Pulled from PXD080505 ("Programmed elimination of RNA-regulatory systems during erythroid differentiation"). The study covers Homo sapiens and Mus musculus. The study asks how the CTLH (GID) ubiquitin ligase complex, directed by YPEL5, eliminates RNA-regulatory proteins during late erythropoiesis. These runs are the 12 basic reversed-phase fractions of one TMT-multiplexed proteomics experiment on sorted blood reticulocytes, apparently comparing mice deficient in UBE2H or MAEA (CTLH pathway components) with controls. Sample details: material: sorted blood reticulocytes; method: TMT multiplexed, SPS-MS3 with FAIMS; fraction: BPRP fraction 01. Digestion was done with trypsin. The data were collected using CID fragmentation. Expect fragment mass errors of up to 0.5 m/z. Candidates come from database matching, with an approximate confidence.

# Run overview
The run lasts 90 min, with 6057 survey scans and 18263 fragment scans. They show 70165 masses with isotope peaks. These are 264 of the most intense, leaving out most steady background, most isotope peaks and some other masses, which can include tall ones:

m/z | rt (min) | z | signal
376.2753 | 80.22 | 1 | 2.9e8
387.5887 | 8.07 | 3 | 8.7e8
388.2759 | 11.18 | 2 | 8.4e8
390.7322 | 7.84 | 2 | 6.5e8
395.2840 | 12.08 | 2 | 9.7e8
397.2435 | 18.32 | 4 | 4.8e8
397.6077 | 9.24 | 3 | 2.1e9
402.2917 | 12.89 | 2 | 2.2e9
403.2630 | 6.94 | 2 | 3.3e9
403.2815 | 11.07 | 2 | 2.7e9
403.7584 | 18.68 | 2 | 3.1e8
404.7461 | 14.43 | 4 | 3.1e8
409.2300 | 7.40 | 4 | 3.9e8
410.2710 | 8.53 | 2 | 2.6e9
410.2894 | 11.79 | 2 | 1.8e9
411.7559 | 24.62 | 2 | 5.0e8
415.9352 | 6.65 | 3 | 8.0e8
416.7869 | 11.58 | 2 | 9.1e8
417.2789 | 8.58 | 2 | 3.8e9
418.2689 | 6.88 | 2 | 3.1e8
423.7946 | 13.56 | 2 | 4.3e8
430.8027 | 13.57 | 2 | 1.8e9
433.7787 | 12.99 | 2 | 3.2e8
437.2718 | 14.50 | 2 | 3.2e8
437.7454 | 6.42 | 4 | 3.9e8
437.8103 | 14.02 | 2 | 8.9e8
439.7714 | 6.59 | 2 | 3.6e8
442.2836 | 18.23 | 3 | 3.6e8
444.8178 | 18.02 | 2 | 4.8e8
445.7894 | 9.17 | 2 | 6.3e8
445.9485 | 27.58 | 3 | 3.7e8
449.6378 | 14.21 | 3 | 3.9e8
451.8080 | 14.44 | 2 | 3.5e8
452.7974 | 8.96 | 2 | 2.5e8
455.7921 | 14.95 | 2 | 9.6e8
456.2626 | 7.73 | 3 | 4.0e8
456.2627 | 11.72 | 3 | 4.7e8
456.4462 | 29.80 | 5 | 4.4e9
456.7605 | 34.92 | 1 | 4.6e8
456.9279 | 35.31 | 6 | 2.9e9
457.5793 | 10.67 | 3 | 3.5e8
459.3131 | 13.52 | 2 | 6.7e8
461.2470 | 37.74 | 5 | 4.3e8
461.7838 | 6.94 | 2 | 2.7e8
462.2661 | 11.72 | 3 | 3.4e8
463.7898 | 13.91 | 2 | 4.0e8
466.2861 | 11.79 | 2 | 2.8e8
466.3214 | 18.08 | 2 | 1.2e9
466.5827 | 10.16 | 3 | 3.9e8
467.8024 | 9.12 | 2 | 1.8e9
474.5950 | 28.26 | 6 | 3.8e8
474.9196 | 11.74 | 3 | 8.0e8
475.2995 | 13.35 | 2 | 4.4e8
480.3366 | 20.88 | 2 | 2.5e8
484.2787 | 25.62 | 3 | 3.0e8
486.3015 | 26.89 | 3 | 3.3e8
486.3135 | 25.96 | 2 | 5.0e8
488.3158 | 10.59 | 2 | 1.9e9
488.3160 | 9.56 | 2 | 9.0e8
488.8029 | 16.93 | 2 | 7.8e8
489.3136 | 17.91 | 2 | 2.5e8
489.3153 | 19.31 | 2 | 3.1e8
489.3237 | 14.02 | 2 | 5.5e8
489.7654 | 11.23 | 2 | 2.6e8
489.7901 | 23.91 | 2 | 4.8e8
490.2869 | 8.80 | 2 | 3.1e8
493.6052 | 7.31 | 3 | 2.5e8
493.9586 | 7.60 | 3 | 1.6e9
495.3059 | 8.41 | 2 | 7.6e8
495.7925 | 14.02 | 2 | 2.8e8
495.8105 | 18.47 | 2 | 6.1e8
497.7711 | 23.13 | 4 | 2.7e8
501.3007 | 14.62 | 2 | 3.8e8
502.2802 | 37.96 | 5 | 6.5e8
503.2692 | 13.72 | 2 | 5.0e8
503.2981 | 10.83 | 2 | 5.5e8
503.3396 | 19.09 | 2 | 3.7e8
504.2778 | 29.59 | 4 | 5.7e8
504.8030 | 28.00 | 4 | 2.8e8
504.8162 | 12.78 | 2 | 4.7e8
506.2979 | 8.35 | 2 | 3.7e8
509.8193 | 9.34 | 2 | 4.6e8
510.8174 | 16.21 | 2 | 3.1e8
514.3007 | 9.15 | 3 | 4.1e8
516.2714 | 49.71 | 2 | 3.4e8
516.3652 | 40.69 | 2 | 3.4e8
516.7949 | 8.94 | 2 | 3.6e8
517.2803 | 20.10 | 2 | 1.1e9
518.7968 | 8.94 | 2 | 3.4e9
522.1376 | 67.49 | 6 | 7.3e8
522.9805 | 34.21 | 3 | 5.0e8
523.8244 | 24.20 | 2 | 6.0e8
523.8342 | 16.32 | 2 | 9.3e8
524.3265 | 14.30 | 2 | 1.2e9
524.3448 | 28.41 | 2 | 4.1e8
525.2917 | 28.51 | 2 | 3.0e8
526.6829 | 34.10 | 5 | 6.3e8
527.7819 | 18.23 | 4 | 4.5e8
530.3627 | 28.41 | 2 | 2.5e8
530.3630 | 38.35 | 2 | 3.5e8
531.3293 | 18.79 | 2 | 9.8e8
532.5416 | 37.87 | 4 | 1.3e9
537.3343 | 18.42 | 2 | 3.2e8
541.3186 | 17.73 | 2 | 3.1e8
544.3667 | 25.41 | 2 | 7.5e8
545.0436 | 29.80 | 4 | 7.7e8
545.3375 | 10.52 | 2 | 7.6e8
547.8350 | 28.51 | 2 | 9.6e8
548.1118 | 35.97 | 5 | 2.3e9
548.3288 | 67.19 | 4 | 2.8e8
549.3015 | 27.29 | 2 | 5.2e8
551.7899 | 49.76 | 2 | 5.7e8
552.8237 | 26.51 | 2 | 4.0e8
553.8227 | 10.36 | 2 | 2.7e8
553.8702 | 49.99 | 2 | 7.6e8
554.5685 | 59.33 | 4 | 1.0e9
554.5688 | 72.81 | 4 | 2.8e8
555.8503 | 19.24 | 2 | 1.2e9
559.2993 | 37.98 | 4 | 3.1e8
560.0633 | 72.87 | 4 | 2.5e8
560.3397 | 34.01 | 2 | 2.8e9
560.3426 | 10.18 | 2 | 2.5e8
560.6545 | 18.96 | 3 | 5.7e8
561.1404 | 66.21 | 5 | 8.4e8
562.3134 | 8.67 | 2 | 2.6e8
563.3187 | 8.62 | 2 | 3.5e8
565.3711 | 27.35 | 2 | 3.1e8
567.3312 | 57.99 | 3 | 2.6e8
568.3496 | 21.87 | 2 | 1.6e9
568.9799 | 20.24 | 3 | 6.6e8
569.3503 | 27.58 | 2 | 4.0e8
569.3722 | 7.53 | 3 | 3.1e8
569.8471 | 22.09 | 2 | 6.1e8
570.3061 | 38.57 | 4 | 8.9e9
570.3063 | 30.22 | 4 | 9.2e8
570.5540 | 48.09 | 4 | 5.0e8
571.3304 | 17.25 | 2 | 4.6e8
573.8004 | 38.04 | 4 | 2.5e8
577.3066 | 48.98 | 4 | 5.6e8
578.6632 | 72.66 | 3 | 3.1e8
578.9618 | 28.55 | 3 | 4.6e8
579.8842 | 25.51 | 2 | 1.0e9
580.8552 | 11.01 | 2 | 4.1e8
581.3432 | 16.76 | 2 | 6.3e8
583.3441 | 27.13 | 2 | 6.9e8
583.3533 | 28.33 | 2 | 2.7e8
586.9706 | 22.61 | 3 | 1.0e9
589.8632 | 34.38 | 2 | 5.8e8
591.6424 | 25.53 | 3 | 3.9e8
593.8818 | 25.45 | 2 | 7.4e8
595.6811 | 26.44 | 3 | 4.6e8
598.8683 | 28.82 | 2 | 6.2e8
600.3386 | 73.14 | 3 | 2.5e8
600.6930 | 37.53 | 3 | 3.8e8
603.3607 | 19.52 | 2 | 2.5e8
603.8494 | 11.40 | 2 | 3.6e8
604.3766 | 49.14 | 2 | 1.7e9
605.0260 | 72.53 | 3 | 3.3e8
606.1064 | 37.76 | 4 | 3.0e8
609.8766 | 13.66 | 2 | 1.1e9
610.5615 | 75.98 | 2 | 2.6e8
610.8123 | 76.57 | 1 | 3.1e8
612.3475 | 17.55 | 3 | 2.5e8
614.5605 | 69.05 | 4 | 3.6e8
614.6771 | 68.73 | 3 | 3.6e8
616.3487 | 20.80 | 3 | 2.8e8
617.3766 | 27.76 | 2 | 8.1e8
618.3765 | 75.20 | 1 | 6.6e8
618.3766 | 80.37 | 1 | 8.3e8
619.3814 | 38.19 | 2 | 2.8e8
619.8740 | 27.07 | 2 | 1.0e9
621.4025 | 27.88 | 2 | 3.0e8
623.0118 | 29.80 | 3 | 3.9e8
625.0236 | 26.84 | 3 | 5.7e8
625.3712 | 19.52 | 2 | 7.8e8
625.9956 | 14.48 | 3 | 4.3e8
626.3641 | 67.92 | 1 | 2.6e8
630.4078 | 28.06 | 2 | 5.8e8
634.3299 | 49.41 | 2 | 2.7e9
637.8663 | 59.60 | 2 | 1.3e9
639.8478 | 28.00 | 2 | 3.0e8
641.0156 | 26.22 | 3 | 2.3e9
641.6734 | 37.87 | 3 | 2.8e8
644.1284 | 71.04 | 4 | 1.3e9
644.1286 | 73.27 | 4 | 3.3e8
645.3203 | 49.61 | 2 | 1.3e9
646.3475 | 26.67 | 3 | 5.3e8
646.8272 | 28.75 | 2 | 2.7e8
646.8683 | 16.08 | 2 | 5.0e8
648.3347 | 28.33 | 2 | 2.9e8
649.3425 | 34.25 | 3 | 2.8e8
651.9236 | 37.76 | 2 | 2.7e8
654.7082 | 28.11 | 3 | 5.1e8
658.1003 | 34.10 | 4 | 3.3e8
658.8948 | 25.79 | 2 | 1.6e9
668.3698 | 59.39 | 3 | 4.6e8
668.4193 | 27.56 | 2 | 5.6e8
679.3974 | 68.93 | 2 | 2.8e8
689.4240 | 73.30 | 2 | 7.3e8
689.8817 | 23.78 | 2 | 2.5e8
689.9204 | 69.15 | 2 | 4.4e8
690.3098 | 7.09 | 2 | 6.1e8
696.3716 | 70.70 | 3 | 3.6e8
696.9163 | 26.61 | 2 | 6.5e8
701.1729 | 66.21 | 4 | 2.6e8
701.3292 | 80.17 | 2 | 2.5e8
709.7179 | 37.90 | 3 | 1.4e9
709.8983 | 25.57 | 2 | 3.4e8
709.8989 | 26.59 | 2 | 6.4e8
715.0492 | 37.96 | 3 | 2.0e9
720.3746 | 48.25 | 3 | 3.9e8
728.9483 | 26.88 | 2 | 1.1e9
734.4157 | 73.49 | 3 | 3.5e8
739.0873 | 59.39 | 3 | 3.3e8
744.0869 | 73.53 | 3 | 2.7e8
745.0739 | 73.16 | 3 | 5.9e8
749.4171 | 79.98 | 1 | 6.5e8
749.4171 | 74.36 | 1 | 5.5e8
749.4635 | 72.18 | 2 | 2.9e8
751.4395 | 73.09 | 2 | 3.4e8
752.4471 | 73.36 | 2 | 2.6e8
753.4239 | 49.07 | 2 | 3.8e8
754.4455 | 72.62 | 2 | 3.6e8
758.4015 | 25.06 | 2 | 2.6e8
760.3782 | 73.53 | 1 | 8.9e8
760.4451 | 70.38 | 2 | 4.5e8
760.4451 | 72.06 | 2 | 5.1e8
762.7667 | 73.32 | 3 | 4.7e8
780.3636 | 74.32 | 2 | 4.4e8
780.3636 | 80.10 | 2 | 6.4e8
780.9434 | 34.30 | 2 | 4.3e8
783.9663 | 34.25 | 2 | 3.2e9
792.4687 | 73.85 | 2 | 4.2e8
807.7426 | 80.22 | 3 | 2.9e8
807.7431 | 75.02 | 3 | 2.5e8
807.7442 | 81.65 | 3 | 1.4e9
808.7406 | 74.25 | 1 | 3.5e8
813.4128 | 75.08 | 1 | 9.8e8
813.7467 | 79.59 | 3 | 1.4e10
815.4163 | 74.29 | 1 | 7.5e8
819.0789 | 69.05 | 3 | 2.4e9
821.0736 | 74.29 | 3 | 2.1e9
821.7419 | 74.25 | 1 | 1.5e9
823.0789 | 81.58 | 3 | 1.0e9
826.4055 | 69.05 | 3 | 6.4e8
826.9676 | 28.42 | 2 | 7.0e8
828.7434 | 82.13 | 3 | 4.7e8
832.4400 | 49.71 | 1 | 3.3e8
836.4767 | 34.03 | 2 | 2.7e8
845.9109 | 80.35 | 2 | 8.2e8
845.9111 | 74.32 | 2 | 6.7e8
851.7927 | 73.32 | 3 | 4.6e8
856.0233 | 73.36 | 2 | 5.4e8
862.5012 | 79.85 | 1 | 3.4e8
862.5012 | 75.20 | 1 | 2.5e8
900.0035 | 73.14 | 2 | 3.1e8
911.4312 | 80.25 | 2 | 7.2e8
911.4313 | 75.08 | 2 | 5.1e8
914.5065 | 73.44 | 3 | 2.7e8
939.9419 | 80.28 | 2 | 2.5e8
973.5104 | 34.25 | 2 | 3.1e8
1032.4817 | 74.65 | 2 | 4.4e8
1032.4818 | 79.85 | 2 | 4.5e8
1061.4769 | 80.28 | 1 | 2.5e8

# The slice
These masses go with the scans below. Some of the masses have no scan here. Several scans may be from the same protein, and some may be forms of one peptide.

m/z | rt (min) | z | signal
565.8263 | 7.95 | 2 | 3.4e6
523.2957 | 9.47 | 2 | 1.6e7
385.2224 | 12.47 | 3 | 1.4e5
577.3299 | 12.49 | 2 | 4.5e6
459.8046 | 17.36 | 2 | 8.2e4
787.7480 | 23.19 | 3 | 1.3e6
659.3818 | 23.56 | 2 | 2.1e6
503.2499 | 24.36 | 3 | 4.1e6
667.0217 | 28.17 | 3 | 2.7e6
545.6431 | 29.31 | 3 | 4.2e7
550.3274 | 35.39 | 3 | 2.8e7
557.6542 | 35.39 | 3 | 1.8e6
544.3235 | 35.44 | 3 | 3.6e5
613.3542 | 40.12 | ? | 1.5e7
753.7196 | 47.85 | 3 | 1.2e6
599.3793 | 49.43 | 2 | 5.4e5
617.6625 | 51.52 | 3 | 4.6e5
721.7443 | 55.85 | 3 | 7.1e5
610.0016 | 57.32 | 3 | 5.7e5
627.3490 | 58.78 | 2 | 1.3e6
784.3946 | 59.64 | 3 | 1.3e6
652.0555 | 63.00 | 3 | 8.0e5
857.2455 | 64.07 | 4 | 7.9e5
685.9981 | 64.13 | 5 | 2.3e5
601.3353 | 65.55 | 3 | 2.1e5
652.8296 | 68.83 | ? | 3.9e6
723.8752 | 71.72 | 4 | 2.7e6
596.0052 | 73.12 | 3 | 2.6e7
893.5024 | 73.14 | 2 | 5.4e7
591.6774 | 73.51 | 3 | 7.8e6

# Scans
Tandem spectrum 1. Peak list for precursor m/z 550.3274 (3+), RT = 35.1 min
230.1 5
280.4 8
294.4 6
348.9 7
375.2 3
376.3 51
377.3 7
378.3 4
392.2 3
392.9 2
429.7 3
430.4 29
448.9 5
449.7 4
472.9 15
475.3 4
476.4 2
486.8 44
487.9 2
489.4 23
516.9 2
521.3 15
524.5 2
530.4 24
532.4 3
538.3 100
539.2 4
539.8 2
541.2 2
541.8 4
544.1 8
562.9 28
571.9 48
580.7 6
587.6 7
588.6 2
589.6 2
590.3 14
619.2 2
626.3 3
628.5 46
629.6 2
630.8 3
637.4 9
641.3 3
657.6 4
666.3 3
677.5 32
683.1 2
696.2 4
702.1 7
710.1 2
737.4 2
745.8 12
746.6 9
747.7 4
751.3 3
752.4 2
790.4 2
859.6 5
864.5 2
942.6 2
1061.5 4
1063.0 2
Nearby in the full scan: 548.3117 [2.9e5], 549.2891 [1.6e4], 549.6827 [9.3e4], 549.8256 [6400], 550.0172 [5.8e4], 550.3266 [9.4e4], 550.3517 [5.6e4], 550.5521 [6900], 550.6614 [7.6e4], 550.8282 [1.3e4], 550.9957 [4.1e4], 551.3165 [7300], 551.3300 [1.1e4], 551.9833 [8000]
Ranking:
1. (+229.16)-SHLEYLSTLK(+229.16) - very strong, 99%
From: Amino acid transporter heavy chain SLC3A2 (Slc3a2, P10852)
Annotated peaks: 376.3 [y1], 571.9 [b8-H2O^2+], 628.5 [b9-H2O^2+], 486.8 [b6^2+], 677.5 [y4], 430.4 [b5^2+], 530.4 [b7^2+], 489.4 [y2], 521.3 [b7-H2O^2+], 590.3 [y3], 637.4 [b9^2+], 377.3 [y1 iso1], 859.6 [b5], 541.8 [y7^2+], 790.4 [y5]

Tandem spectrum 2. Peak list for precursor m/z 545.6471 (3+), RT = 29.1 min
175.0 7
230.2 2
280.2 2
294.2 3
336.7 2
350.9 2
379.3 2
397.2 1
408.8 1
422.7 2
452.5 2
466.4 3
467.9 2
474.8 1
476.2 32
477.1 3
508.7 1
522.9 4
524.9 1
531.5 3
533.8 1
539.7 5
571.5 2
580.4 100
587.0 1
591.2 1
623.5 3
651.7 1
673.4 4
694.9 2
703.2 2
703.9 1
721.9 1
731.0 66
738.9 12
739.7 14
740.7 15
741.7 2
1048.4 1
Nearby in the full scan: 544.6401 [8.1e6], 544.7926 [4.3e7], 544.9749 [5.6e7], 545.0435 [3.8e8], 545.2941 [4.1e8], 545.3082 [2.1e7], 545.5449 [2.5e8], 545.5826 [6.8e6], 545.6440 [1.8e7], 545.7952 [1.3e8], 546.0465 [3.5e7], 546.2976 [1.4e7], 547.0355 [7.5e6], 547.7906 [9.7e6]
Ranking:
1. (+229.16)-K(+229.16)LGSSLDWDR - very strong, 99%
From: Valine--tRNA ligase (Vars1, Q9Z1Q9)
Annotated peaks: 580.4 [b7^2+], 731.0 [b9^2+], 476.2 [y3], 740.7 [b3-NH3], 739.7 [b3-H2O], 175.0 [y1], 539.7 [parent-H2O^3+], 673.4 [b8^2+], 522.9 [b6^2+], 294.2 [b1^2+], 466.4 [b5^2+], 477.1 [y3 iso1], 741.7 [b3-NH3 iso1]

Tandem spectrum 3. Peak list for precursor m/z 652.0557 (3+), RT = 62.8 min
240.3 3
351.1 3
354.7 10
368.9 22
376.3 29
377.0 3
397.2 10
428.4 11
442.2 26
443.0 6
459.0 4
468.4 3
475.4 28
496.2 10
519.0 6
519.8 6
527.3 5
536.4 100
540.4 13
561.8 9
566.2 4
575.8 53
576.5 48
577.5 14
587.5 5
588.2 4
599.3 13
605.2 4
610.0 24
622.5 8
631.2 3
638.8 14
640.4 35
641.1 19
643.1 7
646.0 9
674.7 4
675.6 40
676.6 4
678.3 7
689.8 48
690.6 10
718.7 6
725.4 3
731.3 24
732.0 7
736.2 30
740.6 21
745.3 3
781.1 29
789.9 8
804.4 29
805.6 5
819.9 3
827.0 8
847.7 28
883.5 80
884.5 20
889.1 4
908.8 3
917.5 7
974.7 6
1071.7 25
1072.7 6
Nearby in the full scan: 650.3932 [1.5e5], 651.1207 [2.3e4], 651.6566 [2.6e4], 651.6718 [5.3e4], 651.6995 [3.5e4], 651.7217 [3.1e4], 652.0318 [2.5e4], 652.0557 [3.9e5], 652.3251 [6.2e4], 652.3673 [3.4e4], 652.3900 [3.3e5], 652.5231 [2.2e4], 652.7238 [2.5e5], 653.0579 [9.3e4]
Ranking:
1. (+229.16)-LQQHFPGIEVTVK(+229.16) - very strong, 99%
From: Ribonuclease H2 subunit A (Rnaseh2a, Q9CWY8)
Annotated peaks: 536.4 [y8^2+], 883.5 [b5], 575.8 [b8^2+], 689.8 [b10^2+], 576.5 [y3], 675.6 [y4], 640.4 [b9^2+], 736.2 [b4], 804.4 [y5], 781.1 [b12-H2O^2+], 376.3 [y1], 475.4 [y2], 442.2 [b5^2+], 1071.7 [y8], 610.0 [y9^2+], 368.9 [b4^2+], 740.6 [b11^2+], 884.5 [b5 iso1], 577.5 [y3 iso1], 599.3 [b3], 789.9 [b12^2+], 917.5 [y6], 1072.7 [y8 iso1], 974.7 [y7], 805.6 [y5 iso1], 676.6 [y4 iso1]

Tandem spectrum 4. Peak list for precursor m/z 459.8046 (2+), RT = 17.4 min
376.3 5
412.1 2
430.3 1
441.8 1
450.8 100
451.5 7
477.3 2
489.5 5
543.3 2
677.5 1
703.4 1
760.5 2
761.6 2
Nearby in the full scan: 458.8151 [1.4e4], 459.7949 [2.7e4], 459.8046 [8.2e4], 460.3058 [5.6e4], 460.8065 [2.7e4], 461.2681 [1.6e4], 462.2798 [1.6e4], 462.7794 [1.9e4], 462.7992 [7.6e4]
Ranking: unidentified

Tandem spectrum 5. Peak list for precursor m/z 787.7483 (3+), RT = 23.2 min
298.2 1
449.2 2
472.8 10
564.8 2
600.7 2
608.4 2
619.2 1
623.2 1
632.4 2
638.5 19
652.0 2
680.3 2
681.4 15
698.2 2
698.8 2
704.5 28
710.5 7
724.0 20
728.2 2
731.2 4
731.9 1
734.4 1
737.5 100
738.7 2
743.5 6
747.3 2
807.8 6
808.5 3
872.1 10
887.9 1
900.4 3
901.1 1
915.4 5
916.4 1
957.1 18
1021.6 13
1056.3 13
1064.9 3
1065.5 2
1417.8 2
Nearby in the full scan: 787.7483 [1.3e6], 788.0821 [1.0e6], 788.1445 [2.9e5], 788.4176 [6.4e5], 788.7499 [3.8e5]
Ranking:
1. (+229.16)-SAAQK(+229.16)PSSSGSPAQGIESVD - very strong, 99%
From: Gamma-taxilin (Txlng, Q8BHN1)
Annotated peaks: 724.0 [b11^2+], 957.1 [b16^2+], 1056.3 [b18-H2O^2+], 1021.6 [b17^2+], 872.1 [b14^2+], 472.8 [b5^2+], 807.8 [b13^2+], 915.4 [y9], 900.4 [b15^2+], 1064.9 [b18^2+], 449.2 [y4], 747.3 [y7], 619.2 [y6], 916.4 [y9 iso1]

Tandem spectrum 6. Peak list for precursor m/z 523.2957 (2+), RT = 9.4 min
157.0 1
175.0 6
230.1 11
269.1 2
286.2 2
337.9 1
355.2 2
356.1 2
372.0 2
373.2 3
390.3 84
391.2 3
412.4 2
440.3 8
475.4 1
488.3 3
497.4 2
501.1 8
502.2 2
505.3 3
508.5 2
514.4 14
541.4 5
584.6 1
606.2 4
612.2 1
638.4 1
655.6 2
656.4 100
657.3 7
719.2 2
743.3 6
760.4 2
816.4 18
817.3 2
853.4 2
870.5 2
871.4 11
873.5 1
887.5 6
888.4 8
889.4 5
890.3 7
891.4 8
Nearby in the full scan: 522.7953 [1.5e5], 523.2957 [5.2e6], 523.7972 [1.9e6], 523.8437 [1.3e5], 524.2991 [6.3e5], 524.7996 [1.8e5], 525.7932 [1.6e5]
Ranking:
1. (+229.16)-PLTDSQR - very strong, 99%
From: Protein argonaute-2 (Ago2, Q8CJG0) (or a close relative)
Annotated peaks: 656.4 [b4], 390.3 [y3], 514.4 [parent-H2O^2+], 871.4 [b6], 440.3 [b2], 657.3 [b4 iso1], 743.3 [b5], 175.0 [y1], 541.4 [b3], 606.2 [y5], 391.2 [y3 iso1], 488.3 [y4-NH3], 373.2 [y3-NH3], 505.3 [y4], 412.4 [a2], 719.2 [y6]

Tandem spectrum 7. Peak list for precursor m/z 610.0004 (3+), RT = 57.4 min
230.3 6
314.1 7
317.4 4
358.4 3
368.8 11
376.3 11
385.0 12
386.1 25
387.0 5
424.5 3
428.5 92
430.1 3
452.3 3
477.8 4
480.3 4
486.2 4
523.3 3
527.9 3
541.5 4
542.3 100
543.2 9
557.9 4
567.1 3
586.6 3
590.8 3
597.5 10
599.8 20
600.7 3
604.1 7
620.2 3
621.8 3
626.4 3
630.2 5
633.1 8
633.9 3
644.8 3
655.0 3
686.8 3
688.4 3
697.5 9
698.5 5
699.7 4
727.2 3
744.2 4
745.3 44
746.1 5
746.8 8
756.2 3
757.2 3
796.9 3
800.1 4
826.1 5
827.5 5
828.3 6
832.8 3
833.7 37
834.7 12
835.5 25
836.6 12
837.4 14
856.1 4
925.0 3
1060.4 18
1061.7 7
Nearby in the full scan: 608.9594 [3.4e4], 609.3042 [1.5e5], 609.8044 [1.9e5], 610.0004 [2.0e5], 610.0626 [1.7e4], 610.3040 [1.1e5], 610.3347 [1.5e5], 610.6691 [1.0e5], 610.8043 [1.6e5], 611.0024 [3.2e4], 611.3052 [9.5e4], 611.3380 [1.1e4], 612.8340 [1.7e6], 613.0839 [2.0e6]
Ranking:
1. (+229.16)-SLAEDFAEQPIK(+229.16) + a sodium ion in place of a proton (+21.982 Da) (site open) - strong, 90%
From: Hypoxia up-regulated protein 1 (Hyou1, Q9JKR6)
Annotated peaks: 542.3 [y7^2+], 745.3 [b5], 599.8 [y8^2+], 376.3 [y1], 697.5 [y4-NH3], 698.5 [y4-NH3 iso1], 746.1 [b5 iso1], 621.8 [b9^2+]

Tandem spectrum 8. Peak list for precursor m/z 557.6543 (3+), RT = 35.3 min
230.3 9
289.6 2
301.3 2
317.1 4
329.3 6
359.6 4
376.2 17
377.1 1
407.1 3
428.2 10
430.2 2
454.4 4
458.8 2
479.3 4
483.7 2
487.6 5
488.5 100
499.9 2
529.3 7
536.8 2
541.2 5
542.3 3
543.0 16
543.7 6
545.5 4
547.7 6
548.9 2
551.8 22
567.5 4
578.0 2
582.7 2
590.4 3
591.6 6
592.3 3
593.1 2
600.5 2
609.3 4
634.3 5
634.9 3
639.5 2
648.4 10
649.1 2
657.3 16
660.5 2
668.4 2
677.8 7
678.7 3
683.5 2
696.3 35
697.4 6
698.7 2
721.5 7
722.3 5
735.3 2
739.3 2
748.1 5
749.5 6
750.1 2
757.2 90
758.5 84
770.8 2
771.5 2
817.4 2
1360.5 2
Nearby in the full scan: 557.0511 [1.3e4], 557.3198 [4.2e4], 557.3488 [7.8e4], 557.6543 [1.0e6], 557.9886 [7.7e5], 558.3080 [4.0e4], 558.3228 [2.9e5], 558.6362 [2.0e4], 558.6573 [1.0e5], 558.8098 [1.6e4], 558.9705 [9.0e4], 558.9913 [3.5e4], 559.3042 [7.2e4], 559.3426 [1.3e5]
Ranking: no peptide assigned

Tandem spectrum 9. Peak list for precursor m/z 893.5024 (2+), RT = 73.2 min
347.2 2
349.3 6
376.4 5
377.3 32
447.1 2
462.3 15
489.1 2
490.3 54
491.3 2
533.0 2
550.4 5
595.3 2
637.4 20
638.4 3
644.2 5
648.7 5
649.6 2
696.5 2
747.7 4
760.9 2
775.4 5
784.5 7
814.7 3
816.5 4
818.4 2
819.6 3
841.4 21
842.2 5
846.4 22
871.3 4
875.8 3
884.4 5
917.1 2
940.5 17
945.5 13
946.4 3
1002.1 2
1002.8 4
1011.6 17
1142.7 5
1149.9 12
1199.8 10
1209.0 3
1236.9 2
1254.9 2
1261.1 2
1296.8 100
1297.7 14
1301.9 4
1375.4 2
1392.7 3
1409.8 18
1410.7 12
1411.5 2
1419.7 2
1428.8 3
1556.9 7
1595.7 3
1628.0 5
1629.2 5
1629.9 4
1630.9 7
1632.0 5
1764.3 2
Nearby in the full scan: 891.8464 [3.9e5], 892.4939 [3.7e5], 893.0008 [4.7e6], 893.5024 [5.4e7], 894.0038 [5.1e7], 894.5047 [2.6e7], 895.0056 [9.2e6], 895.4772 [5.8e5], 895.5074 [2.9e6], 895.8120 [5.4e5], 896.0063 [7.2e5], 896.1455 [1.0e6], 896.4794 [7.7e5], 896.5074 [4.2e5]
Ranking:
1. (+229.16)-FLPGMAVGFSSSK(+229.16) - very strong, 99%
From: Spermidine synthase (Srm, Q64674)
Annotated peaks: 1296.8 [y11], 490.3 [b2], 377.3 [b1], 846.4 [b6], 841.4 [y6], 637.4 [y4], 1409.8 [y12], 940.5 [y7], 1011.6 [y8], 462.3 [a2], 1297.7 [y11 iso1], 945.5 [b7], 1199.8 [y10], 784.5 [y5], 349.3 [a1], 884.4 [parent-H2O^2+], 775.4 [b5], 550.4 [y3], 376.4 [y1], 1142.7 [y9], 638.4 [y4 iso1], 946.4 [b7 iso1], 696.5 [y12-H2O^2+], 491.3 [b2 iso1]

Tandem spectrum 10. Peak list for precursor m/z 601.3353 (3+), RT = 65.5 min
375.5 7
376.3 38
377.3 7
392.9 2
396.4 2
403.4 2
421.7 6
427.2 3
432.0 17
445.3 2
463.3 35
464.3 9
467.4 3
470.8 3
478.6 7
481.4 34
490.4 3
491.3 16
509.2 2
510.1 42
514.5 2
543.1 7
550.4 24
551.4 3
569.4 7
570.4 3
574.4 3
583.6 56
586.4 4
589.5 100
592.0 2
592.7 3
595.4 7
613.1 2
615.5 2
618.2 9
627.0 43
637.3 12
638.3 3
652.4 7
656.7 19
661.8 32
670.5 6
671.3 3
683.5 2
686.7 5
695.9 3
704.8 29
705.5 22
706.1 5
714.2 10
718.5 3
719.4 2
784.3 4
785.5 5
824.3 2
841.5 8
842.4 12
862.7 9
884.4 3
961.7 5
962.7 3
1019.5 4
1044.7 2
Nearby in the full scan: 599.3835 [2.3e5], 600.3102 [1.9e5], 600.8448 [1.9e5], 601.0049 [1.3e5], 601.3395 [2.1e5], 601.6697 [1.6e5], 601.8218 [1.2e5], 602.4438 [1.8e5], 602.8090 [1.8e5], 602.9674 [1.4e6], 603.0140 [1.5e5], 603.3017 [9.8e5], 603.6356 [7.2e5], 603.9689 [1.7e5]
Against scan 9, this peptide measures about 15.99 Da heavier. Recurring here: that scan's b2, y1, y3, y4 and y6. Moved by the same mass: scan 9's b6 to 862.7, b7 to 961.7.
Ranking:
1. (+229.16)-FLPGM(+15.99)AVGFSSSK(+229.16) - very strong, 99%
From: Spermidine synthase (Srm, Q64674)
Annotated peaks: 583.6 [b9^2+], 627.0 [b10^2+], 510.1 [b8^2+], 376.3 [y1], 463.3 [y2], 481.4 [b7^2+], 661.8 [b11-H2O^2+], 550.4 [y3], 656.7 [y11^2+], 432.0 [b6^2+], 637.3 [y4], 714.2 [b12^2+], 464.3 [y2 iso1], 862.7 [b6], 618.2 [b10-H2O^2+], 841.5 [y6], 961.7 [b7], 551.4 [y3 iso1], 638.3 [y4 iso1], 490.4 [b2], 962.7 [b7 iso1], 470.8 [y7^2+]

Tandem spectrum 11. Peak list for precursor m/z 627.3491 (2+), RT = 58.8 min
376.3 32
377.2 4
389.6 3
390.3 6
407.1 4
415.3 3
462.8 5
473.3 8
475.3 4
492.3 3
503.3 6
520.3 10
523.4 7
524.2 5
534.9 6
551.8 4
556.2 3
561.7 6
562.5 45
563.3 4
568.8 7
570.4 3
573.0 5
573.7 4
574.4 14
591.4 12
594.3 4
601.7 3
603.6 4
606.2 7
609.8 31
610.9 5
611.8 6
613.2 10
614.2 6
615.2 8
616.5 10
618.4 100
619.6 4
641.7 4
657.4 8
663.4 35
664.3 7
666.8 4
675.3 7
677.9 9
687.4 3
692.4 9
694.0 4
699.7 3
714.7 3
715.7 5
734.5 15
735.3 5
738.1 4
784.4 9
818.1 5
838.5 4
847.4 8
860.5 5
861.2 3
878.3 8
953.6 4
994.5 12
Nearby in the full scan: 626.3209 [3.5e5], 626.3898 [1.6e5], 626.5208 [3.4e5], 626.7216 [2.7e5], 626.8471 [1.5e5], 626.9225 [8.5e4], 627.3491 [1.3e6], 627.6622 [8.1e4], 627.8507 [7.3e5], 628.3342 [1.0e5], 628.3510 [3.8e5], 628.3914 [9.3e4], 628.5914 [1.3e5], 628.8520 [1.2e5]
Ranking:
1. QMFLATWK(+229.16) - very strong, 99%
From: AP-1 complex subunit beta-1 (Ap1b1, O35643)
Annotated peaks: 618.4 [parent-H2O^2+], 562.5 [y2], 663.4 [y3], 376.3 [y1], 734.5 [y4], 574.4 [b5-NH3], 994.5 [y6], 591.4 [b5], 520.3 [b4], 692.4 [b6], 878.3 [b7], 664.3 [y3 iso1], 675.3 [b6-NH3], 503.3 [b4-NH3], 860.5 [b7-H2O], 563.3 [y2 iso1], 407.1 [b3], 377.2 [y1 iso1]

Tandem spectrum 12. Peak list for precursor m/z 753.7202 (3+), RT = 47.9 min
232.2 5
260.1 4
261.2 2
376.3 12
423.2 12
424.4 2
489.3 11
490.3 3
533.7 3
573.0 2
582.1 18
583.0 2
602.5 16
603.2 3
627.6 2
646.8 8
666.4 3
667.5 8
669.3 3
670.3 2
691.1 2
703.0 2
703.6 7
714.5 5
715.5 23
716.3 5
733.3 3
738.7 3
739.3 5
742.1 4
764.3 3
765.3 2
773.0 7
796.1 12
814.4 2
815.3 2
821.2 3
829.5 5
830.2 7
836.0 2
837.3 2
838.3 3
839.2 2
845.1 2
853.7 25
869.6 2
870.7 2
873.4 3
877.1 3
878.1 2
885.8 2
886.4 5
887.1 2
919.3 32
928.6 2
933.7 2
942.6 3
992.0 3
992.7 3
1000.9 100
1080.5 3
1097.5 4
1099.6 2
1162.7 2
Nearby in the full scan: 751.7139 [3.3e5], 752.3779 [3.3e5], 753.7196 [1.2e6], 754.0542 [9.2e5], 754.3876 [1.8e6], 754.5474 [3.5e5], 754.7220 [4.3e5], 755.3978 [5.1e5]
Ranking:
1. C(+57.02)VYMDNANEPHNVIILK(+229.16) - very strong, 99%
From: Zinc finger ZZ-type and EF-hand domain-containing protein 1 (Zzef1, Q5SSH7)
Annotated peaks: 1000.9 [y15^2+], 919.3 [y14^2+], 853.7 [y13^2+], 715.5 [y4], 582.1 [y8^2+], 602.5 [y3], 796.1 [y12^2+], 423.2 [b3], 376.3 [y1], 489.3 [y2], 773.0 [b13^2+], 703.6 [y10^2+], 829.5 [b14^2+], 1097.5 [b9], 260.1 [b2], 669.3 [b5], 942.6 [b16^2+], 490.3 [y2 iso1], 666.4 [b11^2+], 837.3 [b7-NH3], 424.4 [b3 iso1]

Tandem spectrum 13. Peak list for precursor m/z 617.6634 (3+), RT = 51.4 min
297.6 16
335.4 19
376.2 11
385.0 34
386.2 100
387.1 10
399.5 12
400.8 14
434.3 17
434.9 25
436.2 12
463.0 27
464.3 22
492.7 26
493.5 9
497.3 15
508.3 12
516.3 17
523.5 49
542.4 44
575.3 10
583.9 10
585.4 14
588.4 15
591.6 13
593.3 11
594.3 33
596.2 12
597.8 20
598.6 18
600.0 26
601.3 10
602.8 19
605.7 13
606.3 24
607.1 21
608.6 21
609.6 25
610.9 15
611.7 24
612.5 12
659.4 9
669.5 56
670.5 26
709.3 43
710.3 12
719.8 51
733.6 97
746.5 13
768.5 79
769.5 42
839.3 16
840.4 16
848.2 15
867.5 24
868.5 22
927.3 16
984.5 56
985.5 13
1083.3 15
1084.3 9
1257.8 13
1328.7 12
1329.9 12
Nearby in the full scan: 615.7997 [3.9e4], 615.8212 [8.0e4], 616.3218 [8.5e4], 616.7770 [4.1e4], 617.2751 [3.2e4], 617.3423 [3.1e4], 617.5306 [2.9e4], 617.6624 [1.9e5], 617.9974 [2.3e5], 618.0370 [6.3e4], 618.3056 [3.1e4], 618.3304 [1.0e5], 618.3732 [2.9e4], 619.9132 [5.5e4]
Ranking:
1. (+229.16)-PSIAAVVGSMDAHPNR - very strong, 99%
From: Protein argonaute-2 (Ago2, Q8CJG0)
Annotated peaks: 386.2 [y3], 733.6 [b13^2+], 768.5 [b6], 984.5 [y9], 669.5 [b5], 719.8 [y14^2+], 542.4 [y10^2+], 709.3 [y6], 769.5 [b6 iso1], 385.0 [b6^2+], 594.3 [y5], 463.0 [b8^2+], 670.5 [b5 iso1], 492.7 [y9^2+], 867.5 [b7], 611.7 [parent-H2O^3+], 464.3 [y8^2+], 839.3 [b15^2+], 840.4 [y7], 497.3 [b9-H2O^2+], 1257.8 [b11], 985.5 [y9 iso1], 1328.7 [b12], 710.3 [y6 iso1], 387.1 [y3 iso1]

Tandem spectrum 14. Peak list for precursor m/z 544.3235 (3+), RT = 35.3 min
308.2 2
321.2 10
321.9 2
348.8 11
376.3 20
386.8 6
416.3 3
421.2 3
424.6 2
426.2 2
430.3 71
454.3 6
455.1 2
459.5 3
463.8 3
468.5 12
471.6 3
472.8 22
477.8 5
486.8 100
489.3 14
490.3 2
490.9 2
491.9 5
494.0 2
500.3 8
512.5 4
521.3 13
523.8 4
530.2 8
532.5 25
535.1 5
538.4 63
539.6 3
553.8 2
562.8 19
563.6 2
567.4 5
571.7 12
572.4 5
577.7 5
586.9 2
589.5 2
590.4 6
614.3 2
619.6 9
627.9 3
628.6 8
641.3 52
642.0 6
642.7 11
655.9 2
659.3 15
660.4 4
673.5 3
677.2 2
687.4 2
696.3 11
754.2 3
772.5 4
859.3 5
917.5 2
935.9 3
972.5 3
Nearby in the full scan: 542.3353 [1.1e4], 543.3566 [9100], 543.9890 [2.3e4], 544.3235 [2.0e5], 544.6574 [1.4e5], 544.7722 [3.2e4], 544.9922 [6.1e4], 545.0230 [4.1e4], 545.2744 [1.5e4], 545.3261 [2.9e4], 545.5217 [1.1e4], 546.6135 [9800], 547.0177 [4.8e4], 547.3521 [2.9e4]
Relative to scan 1, this peptide measures about 18.01 Da lighter. Shared peaks include scan 1's b5, b5^2+, b6^2+, y1, y2 and y3. Shifted by that mass, divided by the ion's charge: scan 1's b7^2+ to 521.3, y4 to 659.3, y5 to 772.5.
Ranking:
1. (+229.16)-SHLEYLS(-18.01)TLK(+229.16) - moderate, 75%
2. (+229.16)-SHLEYLST(-18.01)LK(+229.16) - very weak, 15%
Localization is not certain.
From: Amino acid transporter heavy chain SLC3A2 (Slc3a2, P10852)
Annotated peaks for the first candidate: 486.8 [b6^2+], 430.3 [b5^2+], 538.4 [parent-H2O^3+], 641.3 [y4-H2O], 376.3 [y1], 562.8 [b8-H2O^2+], 659.3 [y4], 489.3 [y2], 521.3 [b7^2+], 571.7 [b8^2+], 468.5 [y6^2+], 348.8 [b4^2+], 696.3 [b4], 619.6 [b9-H2O^2+], 454.3 [b2], 386.8 [y5^2+], 590.4 [y3], 567.4 [b3], 859.3 [b5], 772.5 [y5], 660.4 [y4 iso1], 972.5 [b6], 490.3 [y2 iso1], 589.5 [y8^2+], 426.2 [a2], 455.1 [b2 iso1]

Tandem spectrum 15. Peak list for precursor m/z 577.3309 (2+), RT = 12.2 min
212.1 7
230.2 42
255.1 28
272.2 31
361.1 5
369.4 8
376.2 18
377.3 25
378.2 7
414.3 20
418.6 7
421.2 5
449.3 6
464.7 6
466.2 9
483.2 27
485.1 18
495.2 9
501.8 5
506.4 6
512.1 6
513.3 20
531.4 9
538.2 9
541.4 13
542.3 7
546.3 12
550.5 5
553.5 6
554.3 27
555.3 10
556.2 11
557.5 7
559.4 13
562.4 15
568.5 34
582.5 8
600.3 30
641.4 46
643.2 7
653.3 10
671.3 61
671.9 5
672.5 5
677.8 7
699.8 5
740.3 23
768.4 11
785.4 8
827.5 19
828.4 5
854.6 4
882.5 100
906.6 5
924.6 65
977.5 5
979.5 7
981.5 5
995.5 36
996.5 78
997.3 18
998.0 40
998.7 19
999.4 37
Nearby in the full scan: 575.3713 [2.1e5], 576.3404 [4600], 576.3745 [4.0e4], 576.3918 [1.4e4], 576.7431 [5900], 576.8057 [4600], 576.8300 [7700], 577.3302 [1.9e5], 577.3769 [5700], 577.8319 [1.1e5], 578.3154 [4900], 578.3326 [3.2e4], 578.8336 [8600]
Ranking:
1. (+229.16)-PSVSAPNPR - very strong, 99%
From: Valine--tRNA ligase (Vars1, Q9Z1Q9)
Annotated peaks: 882.5 [b7], 671.3 [b5], 641.4 [y6], 568.5 [parent-H2O^2+], 272.2 [y2], 600.3 [b4], 255.1 [y2-NH3], 554.3 [y5], 483.2 [y4], 740.3 [y7], 513.3 [b3], 414.3 [b2 or y8^2+], 827.5 [y8], 768.4 [b6], 555.3 [y5 iso1], 653.3 [b5-H2O], 495.2 [b3-H2O], 466.2 [y4-NH3], 979.5 [b8], 828.4 [y8 iso1]

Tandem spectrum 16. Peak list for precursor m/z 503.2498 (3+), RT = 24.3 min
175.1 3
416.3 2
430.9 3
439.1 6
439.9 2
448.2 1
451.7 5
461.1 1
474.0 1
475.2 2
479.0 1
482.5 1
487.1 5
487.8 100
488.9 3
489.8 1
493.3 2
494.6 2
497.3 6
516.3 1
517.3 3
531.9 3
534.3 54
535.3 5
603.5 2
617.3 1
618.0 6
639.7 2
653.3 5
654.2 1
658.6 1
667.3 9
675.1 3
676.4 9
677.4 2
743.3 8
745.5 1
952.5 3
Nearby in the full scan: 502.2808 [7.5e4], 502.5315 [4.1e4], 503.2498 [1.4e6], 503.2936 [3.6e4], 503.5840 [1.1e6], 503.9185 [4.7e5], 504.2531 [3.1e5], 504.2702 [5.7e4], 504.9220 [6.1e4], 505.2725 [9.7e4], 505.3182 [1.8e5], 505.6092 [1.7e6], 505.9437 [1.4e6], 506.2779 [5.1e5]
Ranking:
1. (+229.16)-SASFNTDPYVR, carrying a sodium ion in place of a proton (+21.982 Da) at an undetermined site - weak, 40%
From: Protein argonaute-2 (Ago2, Q8CJG0), if the peptide is right
Annotated peaks: 487.8 [b7^2+], 534.3 [y4], 667.3 [b10^2+], 618.0 [b9^2+], 497.3 [parent-H2O^3+], 653.3 [y5-H2O], 535.3 [y4 iso1], 175.1 [y1], 654.2 [y5-H2O iso1]

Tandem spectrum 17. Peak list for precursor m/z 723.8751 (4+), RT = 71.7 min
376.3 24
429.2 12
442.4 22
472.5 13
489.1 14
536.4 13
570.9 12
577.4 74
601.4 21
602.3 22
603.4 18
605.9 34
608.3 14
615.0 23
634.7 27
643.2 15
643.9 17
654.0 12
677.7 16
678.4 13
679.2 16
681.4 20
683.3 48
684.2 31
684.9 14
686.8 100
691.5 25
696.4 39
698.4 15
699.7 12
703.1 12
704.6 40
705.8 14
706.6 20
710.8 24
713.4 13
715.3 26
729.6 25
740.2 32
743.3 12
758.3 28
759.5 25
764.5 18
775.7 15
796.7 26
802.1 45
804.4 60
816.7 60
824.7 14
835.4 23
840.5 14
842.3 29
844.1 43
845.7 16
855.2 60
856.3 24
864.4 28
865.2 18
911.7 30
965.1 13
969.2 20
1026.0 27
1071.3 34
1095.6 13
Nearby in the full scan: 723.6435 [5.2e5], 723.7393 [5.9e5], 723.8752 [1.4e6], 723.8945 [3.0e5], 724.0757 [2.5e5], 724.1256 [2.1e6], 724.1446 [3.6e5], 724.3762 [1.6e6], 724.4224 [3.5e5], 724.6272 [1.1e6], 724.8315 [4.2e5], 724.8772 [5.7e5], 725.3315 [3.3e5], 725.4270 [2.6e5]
Ranking:
1. (+229.16)-LEEQLNDLTELHQNEMTNLK(+229.16) with a sodium ion in place of a proton (+21.982 Da) (unlocalised) - strong, 90%
From: Transmembrane and coiled-coil domains protein 2 (Tmcc2, Q80W04)
Annotated peaks: 804.4 [y11^2+], 855.2 [y12^2+], 683.3 [y9^2+], 704.6 [y4], 1071.3 [b7], 740.2 [y10^2+], 911.7 [y13^2+], 1026.0 [y15^2+], 729.6 [b4], 376.3 [y1], 835.4 [y5], 601.4 [b3], 969.2 [y14^2+], 764.5 [b11^2+], 705.8 [y4 iso1]

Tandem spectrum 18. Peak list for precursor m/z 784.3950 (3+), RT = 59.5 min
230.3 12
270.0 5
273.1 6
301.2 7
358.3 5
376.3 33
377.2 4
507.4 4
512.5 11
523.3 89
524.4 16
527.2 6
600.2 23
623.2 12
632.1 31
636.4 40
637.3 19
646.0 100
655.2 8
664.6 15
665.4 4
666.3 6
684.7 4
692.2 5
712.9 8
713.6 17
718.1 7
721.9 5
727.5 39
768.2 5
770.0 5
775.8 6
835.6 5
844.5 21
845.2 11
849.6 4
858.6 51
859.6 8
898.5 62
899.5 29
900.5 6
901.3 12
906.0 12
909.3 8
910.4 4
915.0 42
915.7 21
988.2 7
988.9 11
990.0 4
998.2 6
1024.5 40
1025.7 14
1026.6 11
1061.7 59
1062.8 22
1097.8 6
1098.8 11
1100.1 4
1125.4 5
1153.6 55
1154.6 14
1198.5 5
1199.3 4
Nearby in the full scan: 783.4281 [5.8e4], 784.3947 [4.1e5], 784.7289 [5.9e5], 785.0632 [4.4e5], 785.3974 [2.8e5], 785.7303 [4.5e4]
Ranking:
1. (+229.16)-AGPGPGDQDEHYDFLFK(+229.16) - very strong, 99%
From: Ras-related protein Rab-43 (Rab43, Q8CG50)
Annotated peaks: 646.0 [b11^2+], 523.3 [y2], 898.5 [y5], 1061.7 [y6], 1153.6 [b10], 858.6 [b14^2+], 915.0 [b15^2+], 1024.5 [b9], 636.4 [y3], 727.5 [b12^2+], 376.3 [y1], 899.5 [y5 iso1], 600.2 [y7^2+], 1062.8 [y6 iso1], 637.3 [y3 iso1], 524.4 [y2 iso1], 664.6 [y8^2+], 1025.7 [b9 iso1], 1154.6 [b10 iso1], 906.0 [b15-H2O^2+], 512.5 [b4], 712.9 [y9-H2O^2+], 301.2 [b1], 666.3 [b6], 273.1 [a1], 721.9 [y9^2+], 1198.5 [y7], 1199.3 [y7 iso1], 377.2 [y1 iso1], 849.6 [b14-H2O^2+]

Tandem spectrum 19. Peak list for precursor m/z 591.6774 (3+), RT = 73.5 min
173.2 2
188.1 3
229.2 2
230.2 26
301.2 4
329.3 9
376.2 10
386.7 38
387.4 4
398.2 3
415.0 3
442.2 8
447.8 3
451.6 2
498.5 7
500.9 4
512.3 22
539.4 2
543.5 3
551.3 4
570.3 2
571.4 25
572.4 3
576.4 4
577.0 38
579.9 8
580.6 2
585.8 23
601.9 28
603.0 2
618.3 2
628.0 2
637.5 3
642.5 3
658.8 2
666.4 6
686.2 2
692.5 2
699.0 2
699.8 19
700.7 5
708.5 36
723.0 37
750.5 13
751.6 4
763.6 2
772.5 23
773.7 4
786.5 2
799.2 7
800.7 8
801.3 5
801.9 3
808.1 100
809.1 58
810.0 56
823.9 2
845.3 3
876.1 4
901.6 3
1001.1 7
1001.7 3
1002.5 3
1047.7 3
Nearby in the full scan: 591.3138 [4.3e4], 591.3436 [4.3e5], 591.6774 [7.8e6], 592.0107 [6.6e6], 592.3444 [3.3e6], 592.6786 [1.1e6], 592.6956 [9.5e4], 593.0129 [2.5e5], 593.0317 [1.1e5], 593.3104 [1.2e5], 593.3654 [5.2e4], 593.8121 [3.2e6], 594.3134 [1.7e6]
Ranking: none found

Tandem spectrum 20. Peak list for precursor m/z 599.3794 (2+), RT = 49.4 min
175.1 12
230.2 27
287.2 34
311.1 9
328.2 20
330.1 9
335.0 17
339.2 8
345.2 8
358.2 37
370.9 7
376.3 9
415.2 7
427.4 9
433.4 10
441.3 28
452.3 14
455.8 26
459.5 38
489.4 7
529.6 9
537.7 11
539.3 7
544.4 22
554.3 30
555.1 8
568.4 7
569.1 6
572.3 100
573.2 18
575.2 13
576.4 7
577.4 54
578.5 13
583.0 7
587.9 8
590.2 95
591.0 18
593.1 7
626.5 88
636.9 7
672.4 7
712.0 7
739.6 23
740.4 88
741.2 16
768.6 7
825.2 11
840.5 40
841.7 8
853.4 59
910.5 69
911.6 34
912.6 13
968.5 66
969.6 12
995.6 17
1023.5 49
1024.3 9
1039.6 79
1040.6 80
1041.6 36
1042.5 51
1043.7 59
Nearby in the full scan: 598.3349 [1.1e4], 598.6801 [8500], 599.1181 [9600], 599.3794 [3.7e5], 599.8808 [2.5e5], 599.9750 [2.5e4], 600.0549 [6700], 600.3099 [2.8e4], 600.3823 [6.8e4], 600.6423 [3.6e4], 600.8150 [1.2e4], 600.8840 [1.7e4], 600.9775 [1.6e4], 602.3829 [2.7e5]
Ranking:
1. (+229.16)-GATLPALGLR - very strong, 99%
From: Valine--tRNA ligase (Vars1, Q9Z1Q9)
Annotated peaks: 572.3 [b4], 590.2 [parent-H2O^2+], 626.5 [y6], 740.4 [b6], 910.5 [b8], 853.4 [b7], 1023.5 [b9], 840.5 [y8], 358.2 [b2], 287.2 [b1], 554.3 [b4-H2O], 441.3 [b3-H2O or y4-NH3], 739.6 [y7], 544.4 [a4], 328.2 [y3-NH3], 573.2 [b4 iso1], 175.1 [y1], 330.1 [a2], 1024.3 [b9 iso1], 529.6 [y5], 345.2 [y3]

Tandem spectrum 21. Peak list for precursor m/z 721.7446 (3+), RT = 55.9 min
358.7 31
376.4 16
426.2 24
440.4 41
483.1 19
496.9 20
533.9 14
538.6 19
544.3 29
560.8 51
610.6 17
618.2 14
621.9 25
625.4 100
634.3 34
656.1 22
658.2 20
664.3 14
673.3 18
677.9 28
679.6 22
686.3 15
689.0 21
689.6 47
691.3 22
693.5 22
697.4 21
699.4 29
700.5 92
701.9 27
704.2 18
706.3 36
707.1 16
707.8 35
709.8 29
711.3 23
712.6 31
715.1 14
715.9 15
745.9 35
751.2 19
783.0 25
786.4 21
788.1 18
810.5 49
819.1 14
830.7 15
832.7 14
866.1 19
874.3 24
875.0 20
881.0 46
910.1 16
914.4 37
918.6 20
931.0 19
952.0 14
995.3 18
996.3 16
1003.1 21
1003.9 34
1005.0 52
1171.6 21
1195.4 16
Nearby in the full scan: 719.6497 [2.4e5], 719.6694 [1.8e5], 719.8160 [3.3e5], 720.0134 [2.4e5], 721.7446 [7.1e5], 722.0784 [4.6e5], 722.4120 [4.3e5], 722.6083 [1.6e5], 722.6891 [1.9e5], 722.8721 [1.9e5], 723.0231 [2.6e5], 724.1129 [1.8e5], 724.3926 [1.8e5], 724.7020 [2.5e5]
Ranking:
1. (+229.16)-K(+229.16)EYLQEQLEQLQR - very strong, 99%
From: NF-kappa-B essential modulator (Ikbkg, O88522)
Annotated peaks: 625.4 [b6^2+], 560.8 [b5^2+], 810.5 [b9^2+], 689.6 [b7^2+], 440.4 [b3^2+], 914.4 [y7], 745.9 [b8^2+], 358.7 [b2^2+], 544.3 [y4], 699.4 [b2-NH3], 786.4 [y6], 1171.6 [y9], 496.9 [b4^2+], 931.0 [b11^2+], 995.3 [b12^2+], 673.3 [y5]

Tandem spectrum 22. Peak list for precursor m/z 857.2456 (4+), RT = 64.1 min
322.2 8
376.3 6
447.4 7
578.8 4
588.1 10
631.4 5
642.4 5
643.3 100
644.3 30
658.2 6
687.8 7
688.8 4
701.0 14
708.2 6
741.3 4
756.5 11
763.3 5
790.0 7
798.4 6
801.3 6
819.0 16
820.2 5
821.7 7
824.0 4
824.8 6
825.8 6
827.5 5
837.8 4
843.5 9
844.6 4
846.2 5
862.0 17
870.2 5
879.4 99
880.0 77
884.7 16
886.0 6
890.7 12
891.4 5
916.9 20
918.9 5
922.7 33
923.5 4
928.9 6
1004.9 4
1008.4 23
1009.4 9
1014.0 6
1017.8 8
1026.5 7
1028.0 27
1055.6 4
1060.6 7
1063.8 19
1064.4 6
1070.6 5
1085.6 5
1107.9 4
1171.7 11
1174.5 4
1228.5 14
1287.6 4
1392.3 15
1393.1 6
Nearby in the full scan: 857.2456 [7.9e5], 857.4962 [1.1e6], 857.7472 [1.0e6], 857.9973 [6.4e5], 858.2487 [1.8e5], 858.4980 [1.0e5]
Ranking:
1. (+229.16)-STNVAVDSGGGLLK(+229.16)PTVASQNQSLPVAK(+229.16) - very strong, 99%
From: a variant or close relative of Phosphatidylinositol-binding clathrin assembly protein (Picalm, Q7M6Y3)
Annotated peaks: 643.3 [y4], 879.4 [b14^2+], 644.3 [y4 iso1], 1028.0 [b17^2+], 1063.8 [b18^2+], 1392.3 [b24^2+], 1228.5 [b21^2+], 701.0 [b13^2+], 756.5 [y5], 843.5 [y6], 322.2 [y4^2+], 447.4 [y2], 1060.6 [b9], 376.3 [y1], 801.3 [b6], 1085.6 [y8], 631.4 [b4], 1287.6 [b12], 1174.5 [b11], 844.6 [y6 iso1]

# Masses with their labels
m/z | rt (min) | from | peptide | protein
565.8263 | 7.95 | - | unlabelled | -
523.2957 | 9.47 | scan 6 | (+229.16)-PLTDSQR | Ago2 (or a close relative)
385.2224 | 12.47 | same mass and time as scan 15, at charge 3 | (+229.16)-PSVSAPNPR | Vars1
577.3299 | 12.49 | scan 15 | (+229.16)-PSVSAPNPR | Vars1
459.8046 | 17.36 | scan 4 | unlabelled | -
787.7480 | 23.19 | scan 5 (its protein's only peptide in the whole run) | (+229.16)-SAAQK(+229.16)PSSSGSPAQGIESVD | Txlng (rests on one peptide)
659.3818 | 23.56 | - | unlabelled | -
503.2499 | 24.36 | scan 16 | (+229.16)-SASFNTDPYVR + a sodium ion in place of a proton (+21.982 Da) (site open) (only a guess) | Ago2, if the peptide is right
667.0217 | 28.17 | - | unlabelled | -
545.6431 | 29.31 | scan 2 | (+229.16)-K(+229.16)LGSSLDWDR | Vars1
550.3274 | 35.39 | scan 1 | (+229.16)-SHLEYLSTLK(+229.16) | Slc3a2
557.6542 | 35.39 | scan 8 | unlabelled | -
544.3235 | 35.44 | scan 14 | (+229.16)-SHLEYLS(-18.01)TLK(+229.16) (site uncertain) | Slc3a2
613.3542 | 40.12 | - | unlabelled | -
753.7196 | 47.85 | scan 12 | C(+57.02)VYMDNANEPHNVIILK(+229.16) | Zzef1
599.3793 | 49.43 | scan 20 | (+229.16)-GATLPALGLR | Vars1
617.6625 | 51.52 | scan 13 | (+229.16)-PSIAAVVGSMDAHPNR | Ago2
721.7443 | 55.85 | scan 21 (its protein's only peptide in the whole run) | (+229.16)-K(+229.16)EYLQEQLEQLQR | Ikbkg (rests on one peptide)
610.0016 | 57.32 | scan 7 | (+229.16)-SLAEDFAEQPIK(+229.16), carrying a sodium ion in place of a proton (+21.982 Da) at an undetermined site | Hyou1
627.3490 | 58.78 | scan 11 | QMFLATWK(+229.16) | Ap1b1
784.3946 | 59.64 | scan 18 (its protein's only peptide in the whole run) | (+229.16)-AGPGPGDQDEHYDFLFK(+229.16) | Rab43 (rests on one peptide)
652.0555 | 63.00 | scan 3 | (+229.16)-LQQHFPGIEVTVK(+229.16) | Rnaseh2a
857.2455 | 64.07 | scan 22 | (+229.16)-STNVAVDSGGGLLK(+229.16)PTVASQNQSLPVAK(+229.16) | a variant or close relative of Picalm
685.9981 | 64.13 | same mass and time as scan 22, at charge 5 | (+229.16)-STNVAVDSGGGLLK(+229.16)PTVASQNQSLPVAK(+229.16) | a variant or close relative of Picalm
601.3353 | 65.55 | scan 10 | (+229.16)-FLPGM(+15.99)AVGFSSSK(+229.16) | Srm
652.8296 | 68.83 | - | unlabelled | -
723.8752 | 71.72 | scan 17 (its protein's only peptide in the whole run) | (+229.16)-LEEQLNDLTELHQNEMTNLK(+229.16), carrying a sodium ion in place of a proton (+21.982 Da) at an undetermined site | Tmcc2 (rests on one peptide)
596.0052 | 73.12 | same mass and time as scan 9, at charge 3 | (+229.16)-FLPGMAVGFSSSK(+229.16) | Srm
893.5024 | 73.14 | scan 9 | (+229.16)-FLPGMAVGFSSSK(+229.16) | Srm
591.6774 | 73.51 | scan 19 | unlabelled | -

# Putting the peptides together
- Scans 2, 15 and 20: 3 peptides of Valine--tRNA ligase (Vars1, Q9Z1Q9). These scans cover residues 113-122, 325-333 and 432-441 of its 1263 residues.
- Scans 6 and 13: 2 peptides of Protein argonaute-2 (Ago2, Q8CJG0). These scans cover residues 250-256 and 610-625 of its 860 residues. 1 of the peptides could also come from a close relative. Scan 16 may belong here too.